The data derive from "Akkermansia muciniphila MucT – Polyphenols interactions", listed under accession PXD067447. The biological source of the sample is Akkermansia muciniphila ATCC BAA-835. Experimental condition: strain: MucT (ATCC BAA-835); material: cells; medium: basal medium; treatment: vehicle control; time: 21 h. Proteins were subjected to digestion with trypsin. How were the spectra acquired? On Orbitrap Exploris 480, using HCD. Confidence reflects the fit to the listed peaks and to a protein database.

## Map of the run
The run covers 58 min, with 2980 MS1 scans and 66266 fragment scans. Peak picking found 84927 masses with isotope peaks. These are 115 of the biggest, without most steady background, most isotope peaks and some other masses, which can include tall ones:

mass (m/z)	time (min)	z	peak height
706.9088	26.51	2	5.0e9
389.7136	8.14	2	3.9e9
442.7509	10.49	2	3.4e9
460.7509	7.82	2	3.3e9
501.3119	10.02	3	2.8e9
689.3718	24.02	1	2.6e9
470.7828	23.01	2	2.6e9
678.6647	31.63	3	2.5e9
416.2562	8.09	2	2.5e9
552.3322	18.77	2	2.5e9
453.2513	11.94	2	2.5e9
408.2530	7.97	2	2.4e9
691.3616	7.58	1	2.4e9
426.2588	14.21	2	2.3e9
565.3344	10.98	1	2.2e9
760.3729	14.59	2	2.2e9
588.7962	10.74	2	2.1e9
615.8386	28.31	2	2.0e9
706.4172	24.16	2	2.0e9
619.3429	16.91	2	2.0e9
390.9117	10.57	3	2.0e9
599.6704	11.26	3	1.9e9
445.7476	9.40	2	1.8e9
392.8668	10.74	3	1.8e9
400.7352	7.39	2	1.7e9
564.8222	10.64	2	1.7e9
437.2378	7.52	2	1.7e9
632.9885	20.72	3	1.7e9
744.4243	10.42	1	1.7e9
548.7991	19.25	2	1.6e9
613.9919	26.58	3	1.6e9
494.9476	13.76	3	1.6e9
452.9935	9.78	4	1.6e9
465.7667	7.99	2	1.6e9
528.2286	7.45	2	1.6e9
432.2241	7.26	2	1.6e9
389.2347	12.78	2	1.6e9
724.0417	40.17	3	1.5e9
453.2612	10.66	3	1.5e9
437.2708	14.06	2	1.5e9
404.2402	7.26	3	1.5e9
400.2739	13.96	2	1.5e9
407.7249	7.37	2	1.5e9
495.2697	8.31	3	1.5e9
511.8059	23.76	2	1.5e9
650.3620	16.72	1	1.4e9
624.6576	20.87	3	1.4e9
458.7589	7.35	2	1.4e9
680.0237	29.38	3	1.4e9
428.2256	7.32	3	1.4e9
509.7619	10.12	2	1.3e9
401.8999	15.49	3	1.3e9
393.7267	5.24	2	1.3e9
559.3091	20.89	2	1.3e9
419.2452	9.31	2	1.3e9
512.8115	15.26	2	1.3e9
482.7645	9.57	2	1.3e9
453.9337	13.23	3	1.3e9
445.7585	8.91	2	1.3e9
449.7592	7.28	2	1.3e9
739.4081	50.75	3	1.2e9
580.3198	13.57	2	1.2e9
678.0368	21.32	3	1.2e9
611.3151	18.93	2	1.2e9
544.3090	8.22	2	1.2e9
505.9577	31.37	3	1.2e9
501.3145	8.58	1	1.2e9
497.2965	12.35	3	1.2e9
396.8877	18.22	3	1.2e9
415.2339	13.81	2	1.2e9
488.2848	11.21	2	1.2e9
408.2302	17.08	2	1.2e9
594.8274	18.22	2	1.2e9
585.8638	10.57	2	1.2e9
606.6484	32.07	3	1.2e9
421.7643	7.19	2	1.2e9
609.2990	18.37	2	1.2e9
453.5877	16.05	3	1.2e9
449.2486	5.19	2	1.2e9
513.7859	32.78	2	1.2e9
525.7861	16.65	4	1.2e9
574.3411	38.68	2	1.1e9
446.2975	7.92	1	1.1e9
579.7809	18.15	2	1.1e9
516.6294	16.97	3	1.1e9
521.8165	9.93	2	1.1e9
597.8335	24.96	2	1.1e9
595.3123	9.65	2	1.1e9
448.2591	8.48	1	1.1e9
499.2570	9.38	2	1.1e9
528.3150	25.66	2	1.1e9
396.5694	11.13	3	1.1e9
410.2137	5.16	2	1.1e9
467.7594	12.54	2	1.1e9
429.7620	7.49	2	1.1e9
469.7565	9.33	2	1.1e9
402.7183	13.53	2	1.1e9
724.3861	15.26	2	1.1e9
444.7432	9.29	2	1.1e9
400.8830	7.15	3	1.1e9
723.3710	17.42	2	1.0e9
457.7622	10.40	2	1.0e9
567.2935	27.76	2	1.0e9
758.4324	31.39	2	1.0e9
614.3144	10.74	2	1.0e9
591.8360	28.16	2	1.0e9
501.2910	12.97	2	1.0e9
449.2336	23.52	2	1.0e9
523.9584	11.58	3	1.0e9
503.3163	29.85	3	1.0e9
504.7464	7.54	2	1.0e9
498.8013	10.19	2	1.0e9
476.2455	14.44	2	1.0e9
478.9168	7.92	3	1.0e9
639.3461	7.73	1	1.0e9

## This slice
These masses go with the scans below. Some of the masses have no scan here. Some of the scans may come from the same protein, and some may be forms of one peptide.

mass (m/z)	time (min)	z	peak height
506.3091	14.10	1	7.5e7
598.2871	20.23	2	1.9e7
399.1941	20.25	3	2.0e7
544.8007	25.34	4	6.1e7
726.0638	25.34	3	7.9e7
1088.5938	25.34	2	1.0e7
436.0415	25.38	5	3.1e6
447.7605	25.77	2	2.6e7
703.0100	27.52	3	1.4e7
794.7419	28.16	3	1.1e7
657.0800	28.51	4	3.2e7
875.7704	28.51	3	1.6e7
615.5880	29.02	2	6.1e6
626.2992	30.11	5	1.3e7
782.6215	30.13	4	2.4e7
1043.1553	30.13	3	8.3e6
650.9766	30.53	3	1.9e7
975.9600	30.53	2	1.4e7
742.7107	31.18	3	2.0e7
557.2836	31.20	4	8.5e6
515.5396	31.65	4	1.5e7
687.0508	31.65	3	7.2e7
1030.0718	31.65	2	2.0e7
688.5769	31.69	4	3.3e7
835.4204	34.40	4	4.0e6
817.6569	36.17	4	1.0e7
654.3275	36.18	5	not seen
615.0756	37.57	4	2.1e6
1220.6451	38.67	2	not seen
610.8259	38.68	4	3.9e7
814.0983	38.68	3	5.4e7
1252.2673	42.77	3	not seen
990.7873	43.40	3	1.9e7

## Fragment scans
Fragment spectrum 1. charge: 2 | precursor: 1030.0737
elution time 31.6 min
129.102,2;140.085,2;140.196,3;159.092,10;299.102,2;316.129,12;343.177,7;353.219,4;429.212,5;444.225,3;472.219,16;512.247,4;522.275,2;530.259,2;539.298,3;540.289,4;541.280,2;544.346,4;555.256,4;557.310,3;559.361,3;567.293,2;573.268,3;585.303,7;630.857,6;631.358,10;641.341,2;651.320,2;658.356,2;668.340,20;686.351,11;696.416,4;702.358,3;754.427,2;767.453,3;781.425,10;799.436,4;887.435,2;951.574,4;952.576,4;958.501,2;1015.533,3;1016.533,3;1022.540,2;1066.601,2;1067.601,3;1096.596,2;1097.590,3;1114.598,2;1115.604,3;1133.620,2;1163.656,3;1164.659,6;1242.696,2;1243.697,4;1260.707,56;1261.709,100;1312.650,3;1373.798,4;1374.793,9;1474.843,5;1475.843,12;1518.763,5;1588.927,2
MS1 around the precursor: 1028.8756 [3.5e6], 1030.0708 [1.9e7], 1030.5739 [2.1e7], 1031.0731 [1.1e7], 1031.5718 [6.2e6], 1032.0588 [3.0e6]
Best match: GVWEITLPPDALAHGQKVK
Conf.: 99%
Competing matches: none in contention
Peak identities: 129.102 a2, 159.092 W immonium, 316.129 int(WE), 343.177 b3, 429.212 int(WEI), 444.225 a4, 472.219 b4, 530.259 int(WEIT), 557.310 a5, 559.361 y5, 567.293 b5-H2O, 585.303 b5, 630.857 y12^2+, 658.356 a6, 668.340 b6-H2O, 686.351 b6, 696.416 y6, 767.453 y7, 781.425 b7-H2O, 799.436 b7, 951.574 y9, 952.576 y9 isotope, 1066.601 y10, 1067.601 y10 isotope, 1163.656 y11, 1242.696 y12-H2O, 1260.707 y12, 1373.798 y13, 1474.843 y14

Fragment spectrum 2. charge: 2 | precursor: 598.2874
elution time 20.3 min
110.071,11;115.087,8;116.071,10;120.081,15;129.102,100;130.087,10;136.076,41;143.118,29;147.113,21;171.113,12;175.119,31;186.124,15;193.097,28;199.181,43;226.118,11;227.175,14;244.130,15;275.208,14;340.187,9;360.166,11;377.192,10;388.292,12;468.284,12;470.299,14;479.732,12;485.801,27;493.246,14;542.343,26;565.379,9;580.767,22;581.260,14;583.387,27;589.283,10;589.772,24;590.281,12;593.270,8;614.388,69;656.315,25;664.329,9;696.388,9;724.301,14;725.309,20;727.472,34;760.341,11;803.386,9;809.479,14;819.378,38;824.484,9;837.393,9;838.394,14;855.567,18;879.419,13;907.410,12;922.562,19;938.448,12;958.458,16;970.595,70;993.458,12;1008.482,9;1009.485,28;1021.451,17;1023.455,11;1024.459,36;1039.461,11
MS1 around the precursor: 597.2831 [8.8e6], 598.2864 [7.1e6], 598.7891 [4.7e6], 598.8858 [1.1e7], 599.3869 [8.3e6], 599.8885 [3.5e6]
Best match: GYRYYGFNR
Conf.: 99%
Competing matches: none in contention
Peak identities: 120.081 F immonium, 136.076 Y immonium, 175.119 y1, 193.097 a2, 360.166 b3-NH3, 377.192 b3, 479.732 y7-NH3^2+, 589.283 precursor-H2O^2+, 589.772 precursor-NH3^2+, 656.315 y5, 760.341 b6, 819.378 y6, 879.419 a7, 907.410 b7, 958.458 y7-NH3, 993.458 a8, 1021.451 b8
Probable co-eluting peptide: LLDKLPEIKK [z=2] - 147.113 y1, 227.175 b2, 275.208 y2, 388.292 y3, 470.299 b4, 614.388 y5, 727.472 y6, 809.479 b7, 855.567 y7, 922.562 b8, 970.595 y8

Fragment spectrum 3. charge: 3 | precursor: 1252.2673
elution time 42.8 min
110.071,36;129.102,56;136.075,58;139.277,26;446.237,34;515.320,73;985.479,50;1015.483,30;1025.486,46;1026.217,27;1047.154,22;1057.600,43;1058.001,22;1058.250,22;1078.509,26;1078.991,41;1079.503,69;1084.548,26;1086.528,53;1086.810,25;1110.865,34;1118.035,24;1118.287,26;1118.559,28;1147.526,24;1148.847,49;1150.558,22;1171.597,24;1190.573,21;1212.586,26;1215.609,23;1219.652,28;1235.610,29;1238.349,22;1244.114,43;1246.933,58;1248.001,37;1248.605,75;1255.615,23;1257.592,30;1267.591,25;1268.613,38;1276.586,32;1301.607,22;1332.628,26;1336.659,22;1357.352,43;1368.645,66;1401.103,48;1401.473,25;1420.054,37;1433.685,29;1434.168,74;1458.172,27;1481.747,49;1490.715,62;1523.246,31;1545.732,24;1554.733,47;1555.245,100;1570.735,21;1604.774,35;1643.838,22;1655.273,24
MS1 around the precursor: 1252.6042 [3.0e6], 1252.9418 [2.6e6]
Best match: not identified

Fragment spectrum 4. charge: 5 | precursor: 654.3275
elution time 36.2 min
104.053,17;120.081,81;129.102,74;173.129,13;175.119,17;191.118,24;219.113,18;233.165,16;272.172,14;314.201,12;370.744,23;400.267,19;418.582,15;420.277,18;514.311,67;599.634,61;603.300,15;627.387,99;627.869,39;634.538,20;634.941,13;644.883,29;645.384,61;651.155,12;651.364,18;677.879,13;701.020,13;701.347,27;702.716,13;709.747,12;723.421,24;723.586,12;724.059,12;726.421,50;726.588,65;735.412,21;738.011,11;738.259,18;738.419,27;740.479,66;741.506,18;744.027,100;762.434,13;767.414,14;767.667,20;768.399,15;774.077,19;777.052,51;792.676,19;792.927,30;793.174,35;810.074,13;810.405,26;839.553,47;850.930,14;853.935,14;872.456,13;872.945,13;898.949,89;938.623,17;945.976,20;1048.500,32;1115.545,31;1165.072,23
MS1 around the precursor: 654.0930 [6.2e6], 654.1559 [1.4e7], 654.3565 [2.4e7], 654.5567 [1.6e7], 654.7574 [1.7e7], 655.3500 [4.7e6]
Best match: VKPGAIAIAEDMSGMPGLCRPVDEGGIGFSHR
Conf.: 60%
Competing matches: none in contention
Peak identities: 104.053 M immonium, 120.081 F immonium, 175.119 y1, 599.634 y17^3+, 603.300 y5, 898.949 y17^2+

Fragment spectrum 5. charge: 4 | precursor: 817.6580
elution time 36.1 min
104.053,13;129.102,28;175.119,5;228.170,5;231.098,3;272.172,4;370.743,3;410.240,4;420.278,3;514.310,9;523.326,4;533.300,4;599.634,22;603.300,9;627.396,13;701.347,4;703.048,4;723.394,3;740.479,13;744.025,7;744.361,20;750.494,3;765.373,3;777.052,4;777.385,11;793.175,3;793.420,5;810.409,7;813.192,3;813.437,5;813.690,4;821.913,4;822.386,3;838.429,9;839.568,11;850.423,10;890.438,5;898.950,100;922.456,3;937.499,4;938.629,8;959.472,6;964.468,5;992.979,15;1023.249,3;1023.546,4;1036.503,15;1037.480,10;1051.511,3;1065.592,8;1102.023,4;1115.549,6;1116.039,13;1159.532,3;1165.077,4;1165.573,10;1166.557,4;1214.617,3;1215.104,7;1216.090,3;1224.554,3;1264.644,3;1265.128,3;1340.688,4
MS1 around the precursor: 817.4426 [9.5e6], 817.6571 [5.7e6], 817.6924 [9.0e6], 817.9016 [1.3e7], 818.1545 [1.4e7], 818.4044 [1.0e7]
Best match: VKPGAIAIAEDMSGMPGLCRPVDEGGIGFSHR
Conf.: 90%
Competing matches: none in contention
Peak identities: 104.053 M immonium, 175.119 y1, 228.170 b2, 410.240 int(PGAIA), 523.326 int(PGAIAI), 533.300 b11^2+, 599.634 y17^3+, 603.300 y5, 750.494 b8, 765.373 y14^2+, 821.913 y15^2+, 850.423 y16^2+, 890.438 y17-NH3^2+, 898.950 y17^2+, 959.472 y9, 964.468 y18^2+, 992.979 y19^2+, 1036.503 y20^2+, 1065.592 b11, 1102.023 y21^2+, 1159.532 y22^2+, 1340.688 b14

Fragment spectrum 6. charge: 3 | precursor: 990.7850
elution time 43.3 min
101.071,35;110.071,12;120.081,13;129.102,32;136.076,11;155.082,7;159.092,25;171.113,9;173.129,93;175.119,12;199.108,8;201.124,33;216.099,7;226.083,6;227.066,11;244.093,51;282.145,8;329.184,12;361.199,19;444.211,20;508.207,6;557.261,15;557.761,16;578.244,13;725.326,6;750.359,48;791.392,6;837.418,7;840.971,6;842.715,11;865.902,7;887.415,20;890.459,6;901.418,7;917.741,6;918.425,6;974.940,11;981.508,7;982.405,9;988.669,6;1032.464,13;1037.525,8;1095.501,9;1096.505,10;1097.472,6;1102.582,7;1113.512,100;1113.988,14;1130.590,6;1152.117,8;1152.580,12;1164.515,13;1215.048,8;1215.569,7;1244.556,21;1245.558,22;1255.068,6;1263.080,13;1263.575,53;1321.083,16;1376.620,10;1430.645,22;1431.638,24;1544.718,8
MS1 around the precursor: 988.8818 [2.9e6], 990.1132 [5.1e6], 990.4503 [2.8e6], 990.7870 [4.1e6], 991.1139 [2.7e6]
Best match: TVQDPTTYDFAGEIWMPEHPYEWR as its M+2 isotope
Conf.: 90%
Competing matches: none in contention
Peak identities: 101.071 Q immonium, 110.071 H immonium, 120.081 F immonium, 136.076 Y immonium, 159.092 W immonium, 171.113 int(PT-CO), 173.129 a2, 175.119 y1, 199.108 int(PT), 201.124 b2, 216.099 int(QD-CO), 244.093 int(QD), 329.184 b3, 361.199 y2, 444.211 b4, 557.261 y8^2+, 557.761 y8^2+ isotope, 578.244 int(PTTYD), 750.359 y5, 887.415 y6, 1095.501 y8-H2O, 1096.505 y8-H2O isotope, 1113.512 y8, 1244.556 y9, 1245.558 y9 isotope, 1263.080 y20^2+, 1263.575 y20^2+ isotope, 1430.645 y10, 1431.638 y10 isotope

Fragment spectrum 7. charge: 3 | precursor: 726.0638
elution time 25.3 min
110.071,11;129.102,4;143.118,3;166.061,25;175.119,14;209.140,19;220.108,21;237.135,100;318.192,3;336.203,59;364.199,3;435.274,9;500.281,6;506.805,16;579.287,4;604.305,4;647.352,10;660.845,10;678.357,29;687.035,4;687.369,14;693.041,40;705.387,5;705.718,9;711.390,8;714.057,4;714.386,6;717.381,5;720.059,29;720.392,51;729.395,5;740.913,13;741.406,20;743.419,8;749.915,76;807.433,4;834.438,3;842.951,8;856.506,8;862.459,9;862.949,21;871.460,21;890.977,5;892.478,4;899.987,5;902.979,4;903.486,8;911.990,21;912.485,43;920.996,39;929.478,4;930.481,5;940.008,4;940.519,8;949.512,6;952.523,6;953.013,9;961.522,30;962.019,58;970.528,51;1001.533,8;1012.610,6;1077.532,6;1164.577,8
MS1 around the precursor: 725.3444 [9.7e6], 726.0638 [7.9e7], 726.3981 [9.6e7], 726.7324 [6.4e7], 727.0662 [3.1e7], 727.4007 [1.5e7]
Best match: VHVVGADGTGRDRIPAWITR
Conf.: 99%
Competing matches: none in contention
Peak identities: 110.071 H immonium, 175.119 y1, 209.140 a2, 237.135 b2, 318.192 b3-H2O, 336.203 b3, 435.274 b4, 506.805 y8^2+, 647.352 y18^3+, 660.845 b13^2+, 678.357 b7, 693.041 y19^3+, 717.381 b14^2+, 720.059 precursor-H2O^3+, 720.392 precursor-NH3^3+, 740.913 y13-H2O^2+, 741.406 y13-NH3^2+, 743.419 y6, 749.915 y13^2+, 807.433 y14^2+, 834.438 y15-NH3^2+, 842.951 y15^2+, 856.506 y7, 862.459 y16-H2O^2+, 862.949 y16-NH3^2+, 871.460 y16^2+, 911.990 y17-H2O^2+, 912.485 y17-NH3^2+, 920.996 y17^2+, 961.522 y18-H2O^2+, 962.019 y18-NH3^2+, 970.528 y18^2+, 1001.533 b19^2+, 1012.610 y8, 1164.577 b12

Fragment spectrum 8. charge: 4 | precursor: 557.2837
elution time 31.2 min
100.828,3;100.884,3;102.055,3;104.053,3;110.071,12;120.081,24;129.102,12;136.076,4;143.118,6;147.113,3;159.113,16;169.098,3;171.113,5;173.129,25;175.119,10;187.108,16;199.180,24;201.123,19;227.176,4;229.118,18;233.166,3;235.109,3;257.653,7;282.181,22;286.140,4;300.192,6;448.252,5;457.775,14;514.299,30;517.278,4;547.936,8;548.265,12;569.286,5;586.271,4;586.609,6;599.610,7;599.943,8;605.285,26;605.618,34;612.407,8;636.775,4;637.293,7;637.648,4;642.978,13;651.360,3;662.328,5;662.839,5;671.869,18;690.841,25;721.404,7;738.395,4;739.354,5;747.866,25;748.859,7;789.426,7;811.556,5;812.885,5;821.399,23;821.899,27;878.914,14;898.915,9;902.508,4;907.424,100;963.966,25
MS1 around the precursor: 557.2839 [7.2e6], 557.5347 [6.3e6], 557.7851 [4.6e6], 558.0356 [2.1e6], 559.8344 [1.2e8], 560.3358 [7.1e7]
Best match: VSLIGDFNGWNRESHPLER
Conf.: 99%
Competing matches: none in contention
Peak identities: 102.055 E immonium, 110.071 H immonium, 120.081 F immonium, 143.118 int(IG-CO), 159.113 a2, 169.098 b2-H2O, 171.113 int(IG), 173.129 int(SL-CO), 175.119 y1, 187.108 b2, 199.180 int(LI-CO), 201.123 int(SL), 227.176 int(LI), 257.653 y4^2+, 282.181 b3-H2O, 286.140 int(IGD), 300.192 b3, 514.299 y4, 547.936 y13^3+, 548.265 y13^3+ isotope, 569.286 y9^2+, 586.271 int(WNRE), 605.285 y15^3+, 605.618 y15^3+ isotope, 642.978 y16^3+, 651.360 y5, 662.328 y10^2+, 690.841 y11^2+, 738.395 y6, 739.354 y12-NH3^2+, 747.866 y12^2+, 812.885 y13-NH3^2+, 821.399 y13^2+, 821.899 y13^2+ isotope, 878.914 y14^2+, 898.915 y15-NH3^2+, 907.424 y15^2+, 963.966 y16^2+

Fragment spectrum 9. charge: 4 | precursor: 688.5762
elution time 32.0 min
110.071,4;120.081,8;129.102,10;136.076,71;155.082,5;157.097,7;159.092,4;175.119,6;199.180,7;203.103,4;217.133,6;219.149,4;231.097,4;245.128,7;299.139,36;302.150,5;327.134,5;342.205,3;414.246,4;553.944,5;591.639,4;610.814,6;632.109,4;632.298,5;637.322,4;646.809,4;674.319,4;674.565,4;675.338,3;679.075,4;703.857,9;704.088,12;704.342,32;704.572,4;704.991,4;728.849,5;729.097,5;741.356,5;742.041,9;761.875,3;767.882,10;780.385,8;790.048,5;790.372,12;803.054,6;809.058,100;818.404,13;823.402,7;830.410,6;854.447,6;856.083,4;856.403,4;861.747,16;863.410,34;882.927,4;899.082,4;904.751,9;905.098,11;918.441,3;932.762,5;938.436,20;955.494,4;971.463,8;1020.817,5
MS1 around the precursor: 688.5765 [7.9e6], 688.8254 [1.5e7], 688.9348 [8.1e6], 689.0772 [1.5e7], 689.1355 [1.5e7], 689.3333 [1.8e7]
Best match: YYGFNRDAETGAWTYREWAPAAR
Conf.: 99%
Competing matches: none in contention
Peak identities: 120.081 F immonium, 136.076 Y immonium, 159.092 W immonium, 175.119 y1, 203.103 int(ET-CO), 231.097 int(ET), 299.139 a2, 327.134 b2, 414.246 y4, 610.814 y10^2+, 703.857 y11^2+, 767.882 y13^2+, 790.048 y20^3+, 809.058 y21^3+, 818.404 y14^2+, 863.410 y22^3+, 882.927 y15^2+, 918.441 y16^2+

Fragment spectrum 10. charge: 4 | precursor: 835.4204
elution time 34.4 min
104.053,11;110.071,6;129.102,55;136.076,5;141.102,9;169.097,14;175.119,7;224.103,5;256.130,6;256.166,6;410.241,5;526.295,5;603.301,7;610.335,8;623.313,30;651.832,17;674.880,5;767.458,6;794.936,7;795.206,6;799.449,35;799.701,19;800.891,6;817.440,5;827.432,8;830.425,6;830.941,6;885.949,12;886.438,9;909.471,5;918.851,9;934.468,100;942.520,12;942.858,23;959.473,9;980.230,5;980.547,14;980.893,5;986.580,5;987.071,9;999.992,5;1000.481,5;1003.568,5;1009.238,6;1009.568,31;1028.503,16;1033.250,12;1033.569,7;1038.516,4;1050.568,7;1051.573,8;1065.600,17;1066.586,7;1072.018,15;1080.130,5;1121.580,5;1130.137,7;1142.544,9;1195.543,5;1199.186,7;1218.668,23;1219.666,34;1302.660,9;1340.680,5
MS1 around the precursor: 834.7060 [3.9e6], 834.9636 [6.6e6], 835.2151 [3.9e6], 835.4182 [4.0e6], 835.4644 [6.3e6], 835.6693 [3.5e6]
Best match: VKPGAIAIAEDMSGMPGLC[Propionamide]RPVDEGGIGFSHR
Conf.: 35%
Competing matches: none in contention
Peak identities: 104.053 M immonium, 110.071 H immonium, 175.119 y1, 256.166 int(AIA), 410.241 int(PGAIA), 603.301 y5, 623.313 y17^3+, 800.891 y14^2+, 830.425 y8, 885.949 y16^2+, 934.468 y17^2+, 959.473 y9, 999.992 y18^2+, 1028.503 y19^2+, 1065.600 b11, 1072.018 y20^2+, 1340.680 b14

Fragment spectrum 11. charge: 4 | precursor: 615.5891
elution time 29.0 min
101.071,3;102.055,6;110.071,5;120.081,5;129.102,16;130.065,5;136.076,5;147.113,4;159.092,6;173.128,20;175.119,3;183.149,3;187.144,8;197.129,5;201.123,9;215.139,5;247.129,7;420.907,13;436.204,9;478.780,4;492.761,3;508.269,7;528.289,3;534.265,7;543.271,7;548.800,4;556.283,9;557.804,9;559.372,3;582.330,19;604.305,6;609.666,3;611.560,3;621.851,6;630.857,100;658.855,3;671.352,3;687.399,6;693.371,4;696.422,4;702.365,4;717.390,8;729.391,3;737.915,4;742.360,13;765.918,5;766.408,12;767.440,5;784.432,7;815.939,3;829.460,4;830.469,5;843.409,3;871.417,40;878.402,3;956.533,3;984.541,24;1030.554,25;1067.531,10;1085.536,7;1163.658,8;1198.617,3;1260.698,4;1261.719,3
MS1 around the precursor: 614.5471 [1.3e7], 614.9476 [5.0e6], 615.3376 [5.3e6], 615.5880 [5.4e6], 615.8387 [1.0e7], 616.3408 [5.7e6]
Best match: NERGVWEITLPPDALAHGQKVK as its M+1 isotope
Conf.: 90%
Competing matches: none in contention
Peak identities: 101.071 Q immonium, 102.055 E immonium, 110.071 H immonium, 129.102 y1-H2O, 147.113 y1, 159.092 W immonium, 187.144 int(IT-CO), 197.129 int(IT-H2O), 215.139 int(IT), 420.907 y12^3+, 436.204 b7^2+, 528.289 a5, 534.265 b9-H2O^2+, 543.271 b9^2+, 556.283 b5, 582.330 y11^2+, 621.851 y12-H2O^2+, 630.857 y12^2+, 687.399 y13^2+, 696.422 y6, 737.915 y14^2+, 742.360 b6, 767.440 y7, 843.409 a7, 871.417 b7, 1067.531 b9-H2O, 1085.536 b9, 1163.658 y11, 1198.617 b10, 1260.698 y12

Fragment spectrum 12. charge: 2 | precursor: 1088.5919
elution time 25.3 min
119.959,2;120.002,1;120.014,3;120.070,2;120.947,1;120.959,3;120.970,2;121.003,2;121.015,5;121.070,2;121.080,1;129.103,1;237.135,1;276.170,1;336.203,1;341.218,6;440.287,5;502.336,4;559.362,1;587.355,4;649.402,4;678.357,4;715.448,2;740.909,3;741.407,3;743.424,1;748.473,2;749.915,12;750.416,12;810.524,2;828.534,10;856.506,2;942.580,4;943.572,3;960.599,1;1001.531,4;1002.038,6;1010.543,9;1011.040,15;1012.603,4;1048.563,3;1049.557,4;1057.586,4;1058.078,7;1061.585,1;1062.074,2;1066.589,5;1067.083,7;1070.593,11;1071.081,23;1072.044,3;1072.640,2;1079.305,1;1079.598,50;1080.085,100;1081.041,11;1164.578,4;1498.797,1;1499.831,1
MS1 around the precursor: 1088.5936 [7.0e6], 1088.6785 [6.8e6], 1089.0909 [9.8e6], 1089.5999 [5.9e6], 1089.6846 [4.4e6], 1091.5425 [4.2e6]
Same neutral mass as scan 7, at another charge and at about the same time. Recurring here: scan 7's b3, b7, b12, b19^2+, y6, y7, y8 and y13^2+.
Best match: VHVVGADGTGRDRIPAWITR
Conf.: 90%
Competing matches: none in contention
Peak identities: 237.135 b2, 276.170 y2, 336.203 b3, 678.357 b7, 740.909 y13-H2O^2+, 741.407 y13-NH3^2+, 743.424 y6, 749.915 y13^2+, 750.416 y13^2+ isotope, 856.506 y7, 1001.531 b19^2+, 1002.038 b19^2+ isotope, 1012.603 y8, 1049.557 b11, 1079.598 precursor-H2O^2+, 1080.085 precursor-NH3^2+, 1164.578 b12

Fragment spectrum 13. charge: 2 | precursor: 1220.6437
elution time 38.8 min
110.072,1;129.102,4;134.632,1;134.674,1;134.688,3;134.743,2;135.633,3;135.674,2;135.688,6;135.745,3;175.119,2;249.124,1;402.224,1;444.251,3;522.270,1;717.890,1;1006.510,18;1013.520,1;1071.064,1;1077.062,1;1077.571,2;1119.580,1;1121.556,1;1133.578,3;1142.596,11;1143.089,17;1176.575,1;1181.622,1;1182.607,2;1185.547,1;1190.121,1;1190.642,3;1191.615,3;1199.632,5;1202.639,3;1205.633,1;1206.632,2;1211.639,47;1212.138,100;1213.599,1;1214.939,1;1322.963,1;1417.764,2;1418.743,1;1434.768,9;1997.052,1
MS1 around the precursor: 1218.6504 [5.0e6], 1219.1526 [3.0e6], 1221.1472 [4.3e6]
Best match: MRRPPIPGLVMADGWLQPYSR
Conf.: 90%
Competing matches: none in contention
Peak identities: 175.119 y1, 444.251 b3, 522.270 y4, 717.890 b13^2+, 1006.510 y8, 1077.062 y19^2+, 1077.571 y19^2+ isotope, 1121.556 y9, 1133.578 b20^2+, 1211.639 precursor-H2O^2+, 1212.138 precursor-NH3^2+, 1417.764 b13-NH3, 1434.768 b13, 1997.052 y18

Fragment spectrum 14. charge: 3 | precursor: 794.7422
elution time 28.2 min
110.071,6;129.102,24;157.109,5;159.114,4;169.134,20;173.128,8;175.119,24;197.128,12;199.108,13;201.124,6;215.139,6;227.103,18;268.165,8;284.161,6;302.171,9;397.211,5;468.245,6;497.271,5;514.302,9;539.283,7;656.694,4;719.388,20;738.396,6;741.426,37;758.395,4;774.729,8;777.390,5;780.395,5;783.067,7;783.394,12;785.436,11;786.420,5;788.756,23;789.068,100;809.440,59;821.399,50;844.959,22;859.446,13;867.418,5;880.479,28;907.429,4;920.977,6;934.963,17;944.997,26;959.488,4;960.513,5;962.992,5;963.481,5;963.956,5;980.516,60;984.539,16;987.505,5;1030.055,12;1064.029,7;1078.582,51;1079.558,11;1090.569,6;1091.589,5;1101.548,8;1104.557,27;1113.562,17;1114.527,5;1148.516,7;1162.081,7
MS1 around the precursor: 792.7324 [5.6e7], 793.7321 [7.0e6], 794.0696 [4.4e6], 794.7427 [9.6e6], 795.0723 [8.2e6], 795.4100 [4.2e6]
Against scan 8, this peptide measures about 156.10 Da heavier. Shared peaks include that scan's y1, y4, y6, y13^2+, y15^2+ and y16^2+.
Best match: RVSLIGDFNGWNRESHPLER
Conf.: 90%
Competing matches: none in contention
Peak identities: 110.071 H immonium, 157.109 y1-H2O, 175.119 y1, 497.271 y4-NH3, 514.302 y4, 738.396 y6, 741.426 b7, 758.395 b13^2+, 789.068 precursor-NH3^3+, 821.399 y13^2+, 867.418 y7, 907.429 y15^2+, 934.963 b16^2+, 963.956 y16^2+, 984.539 b9-H2O, 1064.029 y18^2+, 1104.557 b19^2+, 1113.562 y19^2+

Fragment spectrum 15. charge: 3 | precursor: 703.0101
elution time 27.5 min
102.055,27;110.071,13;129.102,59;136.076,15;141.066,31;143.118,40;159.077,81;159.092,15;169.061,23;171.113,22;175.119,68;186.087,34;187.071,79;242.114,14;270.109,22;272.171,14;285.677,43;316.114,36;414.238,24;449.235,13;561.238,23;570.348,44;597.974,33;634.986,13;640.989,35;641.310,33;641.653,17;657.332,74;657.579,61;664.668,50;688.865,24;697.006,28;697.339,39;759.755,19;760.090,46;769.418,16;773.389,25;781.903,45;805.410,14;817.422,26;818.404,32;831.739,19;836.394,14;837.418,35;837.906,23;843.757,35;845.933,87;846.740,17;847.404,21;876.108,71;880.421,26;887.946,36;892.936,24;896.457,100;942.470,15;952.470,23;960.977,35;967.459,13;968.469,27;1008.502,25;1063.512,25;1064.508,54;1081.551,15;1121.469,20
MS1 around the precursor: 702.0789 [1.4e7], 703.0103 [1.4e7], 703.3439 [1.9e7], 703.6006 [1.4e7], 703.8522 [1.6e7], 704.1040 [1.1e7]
Best match: DAETGAWTYREWAPAARR
Conf.: 99%
Competing matches: none in contention
Peak identities: 102.055 E immonium, 136.076 Y immonium, 159.077 a2, 159.092 W immonium, 169.061 b2-H2O, 175.119 y1, 187.071 b2, 285.677 y5^2+, 316.114 b3, 414.238 y7^2+, 570.348 y5, 597.974 y15^3+, 640.989 y16^3+, 664.668 y17^3+, 688.865 y11^2+, 697.006 precursor-H2O^3+, 697.339 precursor-NH3^3+, 773.389 y12-NH3^2+, 781.903 y12^2+, 817.422 y13^2+, 837.418 y14-NH3^2+, 845.933 y14^2+, 887.946 y15-NH3^2+, 896.457 y15^2+, 952.470 y16-NH3^2+, 960.977 y16^2+

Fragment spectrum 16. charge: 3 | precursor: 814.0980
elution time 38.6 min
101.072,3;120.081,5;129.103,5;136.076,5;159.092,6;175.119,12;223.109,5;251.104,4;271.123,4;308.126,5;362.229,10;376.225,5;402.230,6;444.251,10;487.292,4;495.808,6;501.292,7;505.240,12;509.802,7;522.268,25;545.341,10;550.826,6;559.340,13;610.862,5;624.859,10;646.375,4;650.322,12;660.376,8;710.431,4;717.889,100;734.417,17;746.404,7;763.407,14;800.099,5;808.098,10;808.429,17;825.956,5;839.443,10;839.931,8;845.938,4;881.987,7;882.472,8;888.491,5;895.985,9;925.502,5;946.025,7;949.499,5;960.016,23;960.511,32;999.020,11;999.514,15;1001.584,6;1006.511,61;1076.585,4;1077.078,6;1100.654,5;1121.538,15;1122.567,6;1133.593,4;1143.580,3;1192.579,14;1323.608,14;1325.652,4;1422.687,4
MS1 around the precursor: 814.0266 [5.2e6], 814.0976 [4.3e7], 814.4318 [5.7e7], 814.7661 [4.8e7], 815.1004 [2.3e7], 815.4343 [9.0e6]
The same neutral mass as scan 13, at another charge and at about the same time. Recurring here: that scan's b3, b13^2+, b20^2+, y1, y4, y8, y9 and y19^2+.
Best match: MRRPPIPGLVMADGWLQPYSR
Conf.: 99%
Competing matches: none in contention
Peak identities: 101.072 Q immonium, 136.076 Y immonium, 159.092 W immonium, 175.119 y1, 223.109 int(YS-CO), 251.104 int(YS), 271.123 b2-NH3, 376.225 b6^2+, 444.251 b3, 501.292 b9-NH3^2+, 505.240 y4-NH3, 509.802 b9^2+, 522.268 y4, 550.826 b10-NH3^2+, 559.340 b10^2+, 624.859 b11^2+, 650.322 y5, 660.376 b12^2+, 717.889 b13^2+, 734.417 b6-NH3, 746.404 b14^2+, 763.407 y6, 808.098 precursor-H2O^3+, 808.429 precursor-NH3^3+, 839.443 b15^2+, 888.491 b8-NH3, 895.985 b16^2+, 949.499 y7, 960.016 b17^2+, 960.511 b17^2+ isotope, 999.020 y18^2+, 999.514 y18^2+ isotope, 1001.584 b9-NH3, 1006.511 y8, 1077.078 y19^2+, 1100.654 b10-NH3, 1121.538 y9, 1133.593 b20^2+, 1192.579 y10, 1323.608 y11, 1422.687 y12

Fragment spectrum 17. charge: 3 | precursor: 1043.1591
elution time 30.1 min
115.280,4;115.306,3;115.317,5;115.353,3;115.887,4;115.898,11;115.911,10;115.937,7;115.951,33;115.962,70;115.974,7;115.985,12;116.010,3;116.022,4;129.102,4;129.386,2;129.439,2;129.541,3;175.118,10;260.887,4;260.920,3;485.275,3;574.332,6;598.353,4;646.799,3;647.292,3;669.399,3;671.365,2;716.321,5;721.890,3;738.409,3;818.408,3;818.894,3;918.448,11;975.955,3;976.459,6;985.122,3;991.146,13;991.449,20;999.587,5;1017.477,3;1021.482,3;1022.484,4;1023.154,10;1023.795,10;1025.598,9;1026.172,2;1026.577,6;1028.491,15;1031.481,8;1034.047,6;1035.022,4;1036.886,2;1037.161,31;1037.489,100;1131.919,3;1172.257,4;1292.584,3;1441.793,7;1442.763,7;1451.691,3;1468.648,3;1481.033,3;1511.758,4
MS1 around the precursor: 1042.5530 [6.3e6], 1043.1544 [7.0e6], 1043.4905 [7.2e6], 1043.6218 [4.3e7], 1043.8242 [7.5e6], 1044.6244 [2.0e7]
Compared with scan 9, this peptide measures about 376.18 Da heavier. The peaks in common include that scan's y1, y14^2+ and y16^2+.
Best match: GYRYYGFNRDAETGAWTYREWAPAAR
Conf.: 60%
Competing matches: none in contention
Peak identities: 175.118 y1, 646.799 b10^2+, 671.365 y6, 818.408 y14^2+, 918.448 y16^2+, 975.955 y17^2+, 976.459 y17^2+ isotope, 1037.161 precursor-H2O^3+, 1037.489 precursor-NH3^3+, 1292.584 b10, 1468.648 b25-NH3^2+

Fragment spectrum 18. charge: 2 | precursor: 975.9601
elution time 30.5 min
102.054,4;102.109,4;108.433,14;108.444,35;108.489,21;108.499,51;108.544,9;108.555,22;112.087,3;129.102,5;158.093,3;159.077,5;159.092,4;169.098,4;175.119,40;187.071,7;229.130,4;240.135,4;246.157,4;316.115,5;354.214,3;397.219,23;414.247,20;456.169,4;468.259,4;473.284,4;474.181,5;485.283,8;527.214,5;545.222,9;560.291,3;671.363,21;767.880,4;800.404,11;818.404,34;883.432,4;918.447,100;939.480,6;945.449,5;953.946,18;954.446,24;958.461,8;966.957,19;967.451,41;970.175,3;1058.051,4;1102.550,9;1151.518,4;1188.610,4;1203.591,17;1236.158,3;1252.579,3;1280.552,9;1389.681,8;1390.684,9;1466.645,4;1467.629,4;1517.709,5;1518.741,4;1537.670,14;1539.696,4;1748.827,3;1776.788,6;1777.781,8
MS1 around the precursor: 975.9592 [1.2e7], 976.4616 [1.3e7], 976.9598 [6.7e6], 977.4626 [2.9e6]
Against scan 15, this peptide measures about 156.10 Da lighter. The peaks in common include scan 15's b2, b3 and y1. Moved by the same mass, divided by the ion's charge: that scan's y5 to 414.247 (y4 here), y14^2+ to 767.880 (y13^2+ here), y15^2+ to 818.404 (y14^2+ here).
Best match: DAETGAWTYREWAPAAR
Conf.: 99%
Competing matches: none in contention
Peak identities: 102.054 E immonium, 112.087 R-NH3 immonium, 158.093 y1-NH3, 159.077 a2, 159.092 W immonium, 169.098 int(AP), 175.119 y1, 187.071 b2, 229.130 y2-NH3, 240.135 int(APA), 246.157 y2, 316.115 b3, 397.219 y4-NH3, 414.247 y4, 456.169 b5-H2O, 468.259 y5-NH3, 474.181 b5, 485.283 y5, 527.214 b6-H2O, 545.222 b6, 560.291 y9^2+, 671.363 y6, 767.880 y13^2+, 800.404 y7, 818.404 y14^2+, 918.447 y16^2+, 939.480 y8-NH3, 966.957 precursor-H2O^2+, 967.451 precursor-NH3^2+, 1102.550 y9-NH3, 1151.518 b10, 1203.591 y10-NH3, 1280.552 b11, 1389.681 y11-NH3, 1390.684 y11-NH3 isotope, 1466.645 b12, 1517.709 y13-NH3, 1537.670 b13, 1776.788 b16, 1777.781 b16 isotope

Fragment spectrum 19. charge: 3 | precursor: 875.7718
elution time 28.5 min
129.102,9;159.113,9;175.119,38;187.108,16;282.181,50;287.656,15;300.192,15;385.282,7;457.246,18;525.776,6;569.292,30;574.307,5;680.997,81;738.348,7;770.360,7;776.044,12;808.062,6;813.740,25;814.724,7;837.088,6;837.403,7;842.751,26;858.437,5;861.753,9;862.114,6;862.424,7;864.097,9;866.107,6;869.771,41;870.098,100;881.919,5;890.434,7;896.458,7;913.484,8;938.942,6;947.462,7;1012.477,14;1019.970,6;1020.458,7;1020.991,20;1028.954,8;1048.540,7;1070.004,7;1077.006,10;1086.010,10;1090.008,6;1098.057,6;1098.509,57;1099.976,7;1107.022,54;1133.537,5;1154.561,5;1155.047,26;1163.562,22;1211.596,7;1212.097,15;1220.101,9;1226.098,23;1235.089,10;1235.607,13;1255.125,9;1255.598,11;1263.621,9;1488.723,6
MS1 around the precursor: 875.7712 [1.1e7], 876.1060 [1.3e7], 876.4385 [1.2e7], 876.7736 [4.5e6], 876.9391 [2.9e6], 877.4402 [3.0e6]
Against scan 8, the neutral mass is about 399.19 Da heavier. Shared peaks include that scan's b2, b3 and y1. Moved by the same mass, divided by the ion's charge: scan 8's y4 to 913.484 (y7 here), y4^2+ to 457.246 (y7^2+ here), y11^2+ to 890.434 (y14^2+ here), y12^2+ to 947.462 (y15^2+ here), y13^2+ to 1020.991 (y16^2+ here).
Best match: VSLIGDFNGWNRESHPLERNER
Conf.: 99%
Competing matches: none in contention
Peak identities: 159.113 a2, 175.119 y1, 187.108 b2, 282.181 b3-H2O, 287.656 y4^2+, 300.192 b3, 457.246 y7^2+, 525.776 y8^2+, 569.292 y9^2+, 574.307 y4, 776.044 y19^3+, 813.740 y20^3+, 842.751 y21^3+, 869.771 precursor-H2O^3+, 870.098 precursor-NH3^3+, 881.919 y14-NH3^2+, 890.434 y14^2+, 896.458 y7-NH3, 913.484 y7, 938.942 y15-NH3^2+, 947.462 y15^2+, 1012.477 y16-NH3^2+, 1020.991 y16^2+, 1098.509 y18-NH3^2+, 1107.022 y18^2+, 1154.561 y19-H2O^2+, 1155.047 y19-NH3^2+, 1163.562 y19^2+, 1211.596 y20-NH3^2+, 1212.097 y20-NH3^2+ isotope, 1220.101 y20^2+, 1226.098 b21^2+, 1263.621 y21^2+, 1488.723 b13

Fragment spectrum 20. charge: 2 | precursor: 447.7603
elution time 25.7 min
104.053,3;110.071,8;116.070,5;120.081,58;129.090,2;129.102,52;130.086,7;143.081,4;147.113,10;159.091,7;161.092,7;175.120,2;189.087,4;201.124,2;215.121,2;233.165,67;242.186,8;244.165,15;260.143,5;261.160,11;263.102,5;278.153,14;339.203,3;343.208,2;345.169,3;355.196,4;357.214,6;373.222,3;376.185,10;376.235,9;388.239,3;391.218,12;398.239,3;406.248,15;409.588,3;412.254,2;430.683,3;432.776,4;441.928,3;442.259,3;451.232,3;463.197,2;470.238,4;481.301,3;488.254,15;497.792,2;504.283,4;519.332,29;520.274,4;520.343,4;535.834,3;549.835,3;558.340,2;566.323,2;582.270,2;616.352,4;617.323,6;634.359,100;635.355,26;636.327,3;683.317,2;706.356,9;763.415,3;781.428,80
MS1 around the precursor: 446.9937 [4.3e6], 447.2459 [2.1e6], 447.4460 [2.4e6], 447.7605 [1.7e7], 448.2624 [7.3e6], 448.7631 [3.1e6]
Best match: LFDLKMK
Conf.: 99%
Competing matches: none in contention
Peak identities: 104.053 M immonium, 120.081 F immonium, 129.102 y1-H2O, 130.086 y1-NH3, 147.113 y1, 233.165 a2, 242.186 int(LK), 260.143 y2-H2O, 261.160 b2, 263.102 int(FD), 278.153 y2, 357.214 int(DLK), 376.185 b3, 388.239 y3-H2O, 391.218 y6^2+, 406.248 y3, 488.254 int(DLKM), 504.283 int(FDLK), 519.332 y4, 616.352 y5-H2O, 634.359 y5, 763.415 y6-H2O, 781.428 y6

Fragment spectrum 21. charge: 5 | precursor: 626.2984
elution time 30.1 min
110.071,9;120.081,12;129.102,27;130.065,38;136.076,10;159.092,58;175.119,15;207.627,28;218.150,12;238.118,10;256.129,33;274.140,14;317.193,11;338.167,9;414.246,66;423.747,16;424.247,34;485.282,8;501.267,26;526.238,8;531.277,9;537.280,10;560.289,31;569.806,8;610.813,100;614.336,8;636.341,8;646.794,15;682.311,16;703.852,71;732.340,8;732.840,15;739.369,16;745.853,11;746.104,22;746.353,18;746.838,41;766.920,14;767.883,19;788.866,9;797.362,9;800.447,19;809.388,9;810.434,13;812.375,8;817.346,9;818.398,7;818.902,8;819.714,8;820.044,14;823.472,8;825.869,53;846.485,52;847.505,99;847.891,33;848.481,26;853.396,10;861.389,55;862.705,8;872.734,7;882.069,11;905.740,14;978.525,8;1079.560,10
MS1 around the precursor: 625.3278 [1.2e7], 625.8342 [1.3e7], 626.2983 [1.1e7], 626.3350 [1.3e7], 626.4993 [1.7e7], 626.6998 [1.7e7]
Compared with scan 9, this peptide measures about 376.18 Da heavier. The peaks in common include scan 9's y1, y4, y10^2+, y11^2+, y13^2+ and y14^2+.
Best match: GYRYYGFNRDAETGAWTYREWAPAAR
Conf.: 99%
Competing matches: none in contention
Peak identities: 120.081 F immonium, 136.076 Y immonium, 159.092 W immonium, 175.119 y1, 207.627 y4^2+, 317.193 y3, 414.246 y4, 485.282 y5, 560.289 y9^2+, 610.813 y10^2+, 646.794 b10^2+, 682.311 b11^2+, 703.852 y11^2+, 739.369 y12^2+, 746.838 b12^2+, 767.883 y13^2+, 797.362 b13^2+, 817.346 b14-NH3^2+, 818.398 y14^2+, 818.902 y14^2+ isotope, 819.714 b20^3+, 820.044 b20^3+ isotope, 825.869 b14^2+, 861.389 b15^2+

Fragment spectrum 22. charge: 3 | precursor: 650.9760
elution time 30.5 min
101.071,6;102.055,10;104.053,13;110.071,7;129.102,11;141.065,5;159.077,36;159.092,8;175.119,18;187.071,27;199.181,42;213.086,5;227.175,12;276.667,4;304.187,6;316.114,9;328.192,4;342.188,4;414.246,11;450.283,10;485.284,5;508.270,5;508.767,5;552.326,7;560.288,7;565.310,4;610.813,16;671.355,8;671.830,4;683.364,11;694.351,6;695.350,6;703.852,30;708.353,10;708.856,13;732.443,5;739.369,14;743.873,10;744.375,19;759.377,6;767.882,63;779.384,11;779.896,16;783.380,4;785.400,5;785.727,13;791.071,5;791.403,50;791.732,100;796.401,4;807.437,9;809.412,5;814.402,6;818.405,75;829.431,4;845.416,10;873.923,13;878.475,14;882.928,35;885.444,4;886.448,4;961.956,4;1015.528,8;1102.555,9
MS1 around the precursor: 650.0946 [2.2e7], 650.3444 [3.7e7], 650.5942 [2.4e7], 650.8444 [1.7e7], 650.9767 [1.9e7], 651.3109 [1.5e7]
Same neutral mass as scan 18, at another charge and at about the same time. Recurring here: that scan's b2, b3, y1, y4, y5, y9^2+, y13^2+ and y14^2+.
Best match: DAETGAWTYREWAPAAR
Conf.: 99%
Competing matches: none in contention
Peak identities: 102.055 E immonium, 159.077 a2, 159.092 W immonium, 175.119 y1, 187.071 b2, 316.114 b3, 414.246 y4, 485.284 y5, 560.288 y9^2+, 610.813 y10^2+, 703.852 y11^2+, 739.369 y12^2+, 767.882 y13^2+, 783.380 y7-NH3, 818.405 y14^2+, 873.923 y15-H2O^2+, 882.928 y15^2+
Probable co-eluting peptide: LLPLRNAMMAAGQQSHALEDFKR [z=4] - 227.175 b2, 450.283 y3, 565.310 y4, 694.351 y5, 807.437 y6, 878.475 y7, 1015.528 y8

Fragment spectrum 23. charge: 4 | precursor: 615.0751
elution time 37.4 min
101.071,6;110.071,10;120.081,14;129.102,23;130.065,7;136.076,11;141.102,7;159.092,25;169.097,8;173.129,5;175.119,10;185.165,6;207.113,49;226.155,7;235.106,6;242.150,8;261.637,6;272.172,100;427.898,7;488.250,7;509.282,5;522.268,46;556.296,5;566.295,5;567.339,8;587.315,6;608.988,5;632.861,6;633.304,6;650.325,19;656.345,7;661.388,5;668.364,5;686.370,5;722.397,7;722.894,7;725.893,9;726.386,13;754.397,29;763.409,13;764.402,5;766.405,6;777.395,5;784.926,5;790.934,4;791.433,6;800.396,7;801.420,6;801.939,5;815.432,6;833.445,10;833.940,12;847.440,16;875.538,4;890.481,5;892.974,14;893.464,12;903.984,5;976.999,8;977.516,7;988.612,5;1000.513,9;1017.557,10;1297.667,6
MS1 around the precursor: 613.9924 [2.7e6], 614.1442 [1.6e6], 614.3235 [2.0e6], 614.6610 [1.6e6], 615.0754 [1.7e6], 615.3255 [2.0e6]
Best match: M[Oxidation]RRPPIPGLVMADGWLQPYSR as its M+1 isotope
Conf.: 65%
Competing matches: MRRPPIP[Oxidation]GLVMADGWLQPYSR as its M+1 isotope 15%
The fragments leave the site open.
Peak identities (best match): 101.071 Q immonium, 136.076 Y immonium, 159.092 W immonium, 175.119 y1, 261.637 y4^2+, 509.282 b9-NH3^2+, 522.268 y4, 567.339 b10^2+, 632.861 b11^2+, 633.304 y5-NH3, 650.325 y5, 668.364 b12^2+, 725.893 b13^2+, 754.397 b14^2+, 763.409 y6, 847.440 b15^2+, 892.974 y16-H2O^2+, 893.464 y16-NH3^2+, 903.984 b16^2+, 1017.557 b9-NH3

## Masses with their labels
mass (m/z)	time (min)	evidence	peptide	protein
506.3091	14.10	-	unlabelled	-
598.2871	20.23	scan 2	GYRYYGFNR	1,4-alpha-glucan branching enzyme (B2UML3)
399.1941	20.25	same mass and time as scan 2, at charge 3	GYRYYGFNR	1,4-alpha-glucan branching enzyme (B2UML3)
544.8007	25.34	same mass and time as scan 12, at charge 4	VHVVGADGTGRDRIPAWITR	1,4-alpha-glucan branching enzyme (B2UML3)
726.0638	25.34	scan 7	VHVVGADGTGRDRIPAWITR	1,4-alpha-glucan branching enzyme (B2UML3)
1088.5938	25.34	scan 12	VHVVGADGTGRDRIPAWITR	1,4-alpha-glucan branching enzyme (B2UML3)
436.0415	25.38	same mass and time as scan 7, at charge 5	VHVVGADGTGRDRIPAWITR	1,4-alpha-glucan branching enzyme (B2UML3)
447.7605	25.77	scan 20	LFDLKMK	1,4-alpha-glucan branching enzyme (B2UML3)
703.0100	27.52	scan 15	DAETGAWTYREWAPAARR	1,4-alpha-glucan branching enzyme (B2UML3)
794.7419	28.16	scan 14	RVSLIGDFNGWNRESHPLER	1,4-alpha-glucan branching enzyme (B2UML3)
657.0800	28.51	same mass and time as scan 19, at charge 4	VSLIGDFNGWNRESHPLERNER	1,4-alpha-glucan branching enzyme (B2UML3)
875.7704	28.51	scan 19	VSLIGDFNGWNRESHPLERNER	1,4-alpha-glucan branching enzyme (B2UML3)
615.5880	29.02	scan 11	NERGVWEITLPPDALAHGQKVK as its M+1 isotope	1,4-alpha-glucan branching enzyme (B2UML3)
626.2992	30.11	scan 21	GYRYYGFNRDAETGAWTYREWAPAAR	1,4-alpha-glucan branching enzyme (B2UML3)
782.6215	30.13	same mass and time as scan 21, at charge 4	GYRYYGFNRDAETGAWTYREWAPAAR	1,4-alpha-glucan branching enzyme (B2UML3)
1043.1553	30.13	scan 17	GYRYYGFNRDAETGAWTYREWAPAAR (uncertain)	1,4-alpha-glucan branching enzyme (B2UML3), if the peptide is right
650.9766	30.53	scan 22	DAETGAWTYREWAPAAR	1,4-alpha-glucan branching enzyme (B2UML3)
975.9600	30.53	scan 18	DAETGAWTYREWAPAAR	1,4-alpha-glucan branching enzyme (B2UML3)
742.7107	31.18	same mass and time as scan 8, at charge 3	VSLIGDFNGWNRESHPLER	1,4-alpha-glucan branching enzyme (B2UML3)
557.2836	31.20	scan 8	VSLIGDFNGWNRESHPLER	1,4-alpha-glucan branching enzyme (B2UML3)
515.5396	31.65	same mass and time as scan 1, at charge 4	GVWEITLPPDALAHGQKVK	1,4-alpha-glucan branching enzyme (B2UML3)
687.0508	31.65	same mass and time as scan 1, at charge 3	GVWEITLPPDALAHGQKVK	1,4-alpha-glucan branching enzyme (B2UML3)
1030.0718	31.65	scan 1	GVWEITLPPDALAHGQKVK	1,4-alpha-glucan branching enzyme (B2UML3)
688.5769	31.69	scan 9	YYGFNRDAETGAWTYREWAPAAR	1,4-alpha-glucan branching enzyme (B2UML3)
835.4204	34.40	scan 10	VKPGAIAIAEDMSGMPGLC[Propionamide]RPVDEGGIGFSHR (only a guess)	1,4-alpha-glucan branching enzyme (B2UML3), if the peptide is right
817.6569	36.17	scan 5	VKPGAIAIAEDMSGMPGLCRPVDEGGIGFSHR	1,4-alpha-glucan branching enzyme (B2UML3)
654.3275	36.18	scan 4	VKPGAIAIAEDMSGMPGLCRPVDEGGIGFSHR (uncertain)	1,4-alpha-glucan branching enzyme (B2UML3), if the peptide is right
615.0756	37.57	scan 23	M[Oxidation]RRPPIPGLVMADGWLQPYSR as its M+1 isotope (uncertain)	1,4-alpha-glucan branching enzyme (B2UML3), if the peptide is right
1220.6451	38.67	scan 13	MRRPPIPGLVMADGWLQPYSR	1,4-alpha-glucan branching enzyme (B2UML3)
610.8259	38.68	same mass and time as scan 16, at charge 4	MRRPPIPGLVMADGWLQPYSR	1,4-alpha-glucan branching enzyme (B2UML3)
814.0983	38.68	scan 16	MRRPPIPGLVMADGWLQPYSR	1,4-alpha-glucan branching enzyme (B2UML3)
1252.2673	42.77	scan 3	unlabelled	-
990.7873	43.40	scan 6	TVQDPTTYDFAGEIWMPEHPYEWR as its M+2 isotope	1,4-alpha-glucan branching enzyme (B2UML3)

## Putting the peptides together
- Scans 1, 2, 5, 6, 7, 8, 9, 11, 12, 13, 14, 15, 16, 18, 19, 20, 21 and 22: 15 peptides of 1,4-alpha-glucan branching enzyme (Amuc_1751, B2UML3). These scans cover residues 1-21, 29-35, 50-161 and 377-408 of its 678 residues. Scans 4, 10, 17 and 23 may belong here too.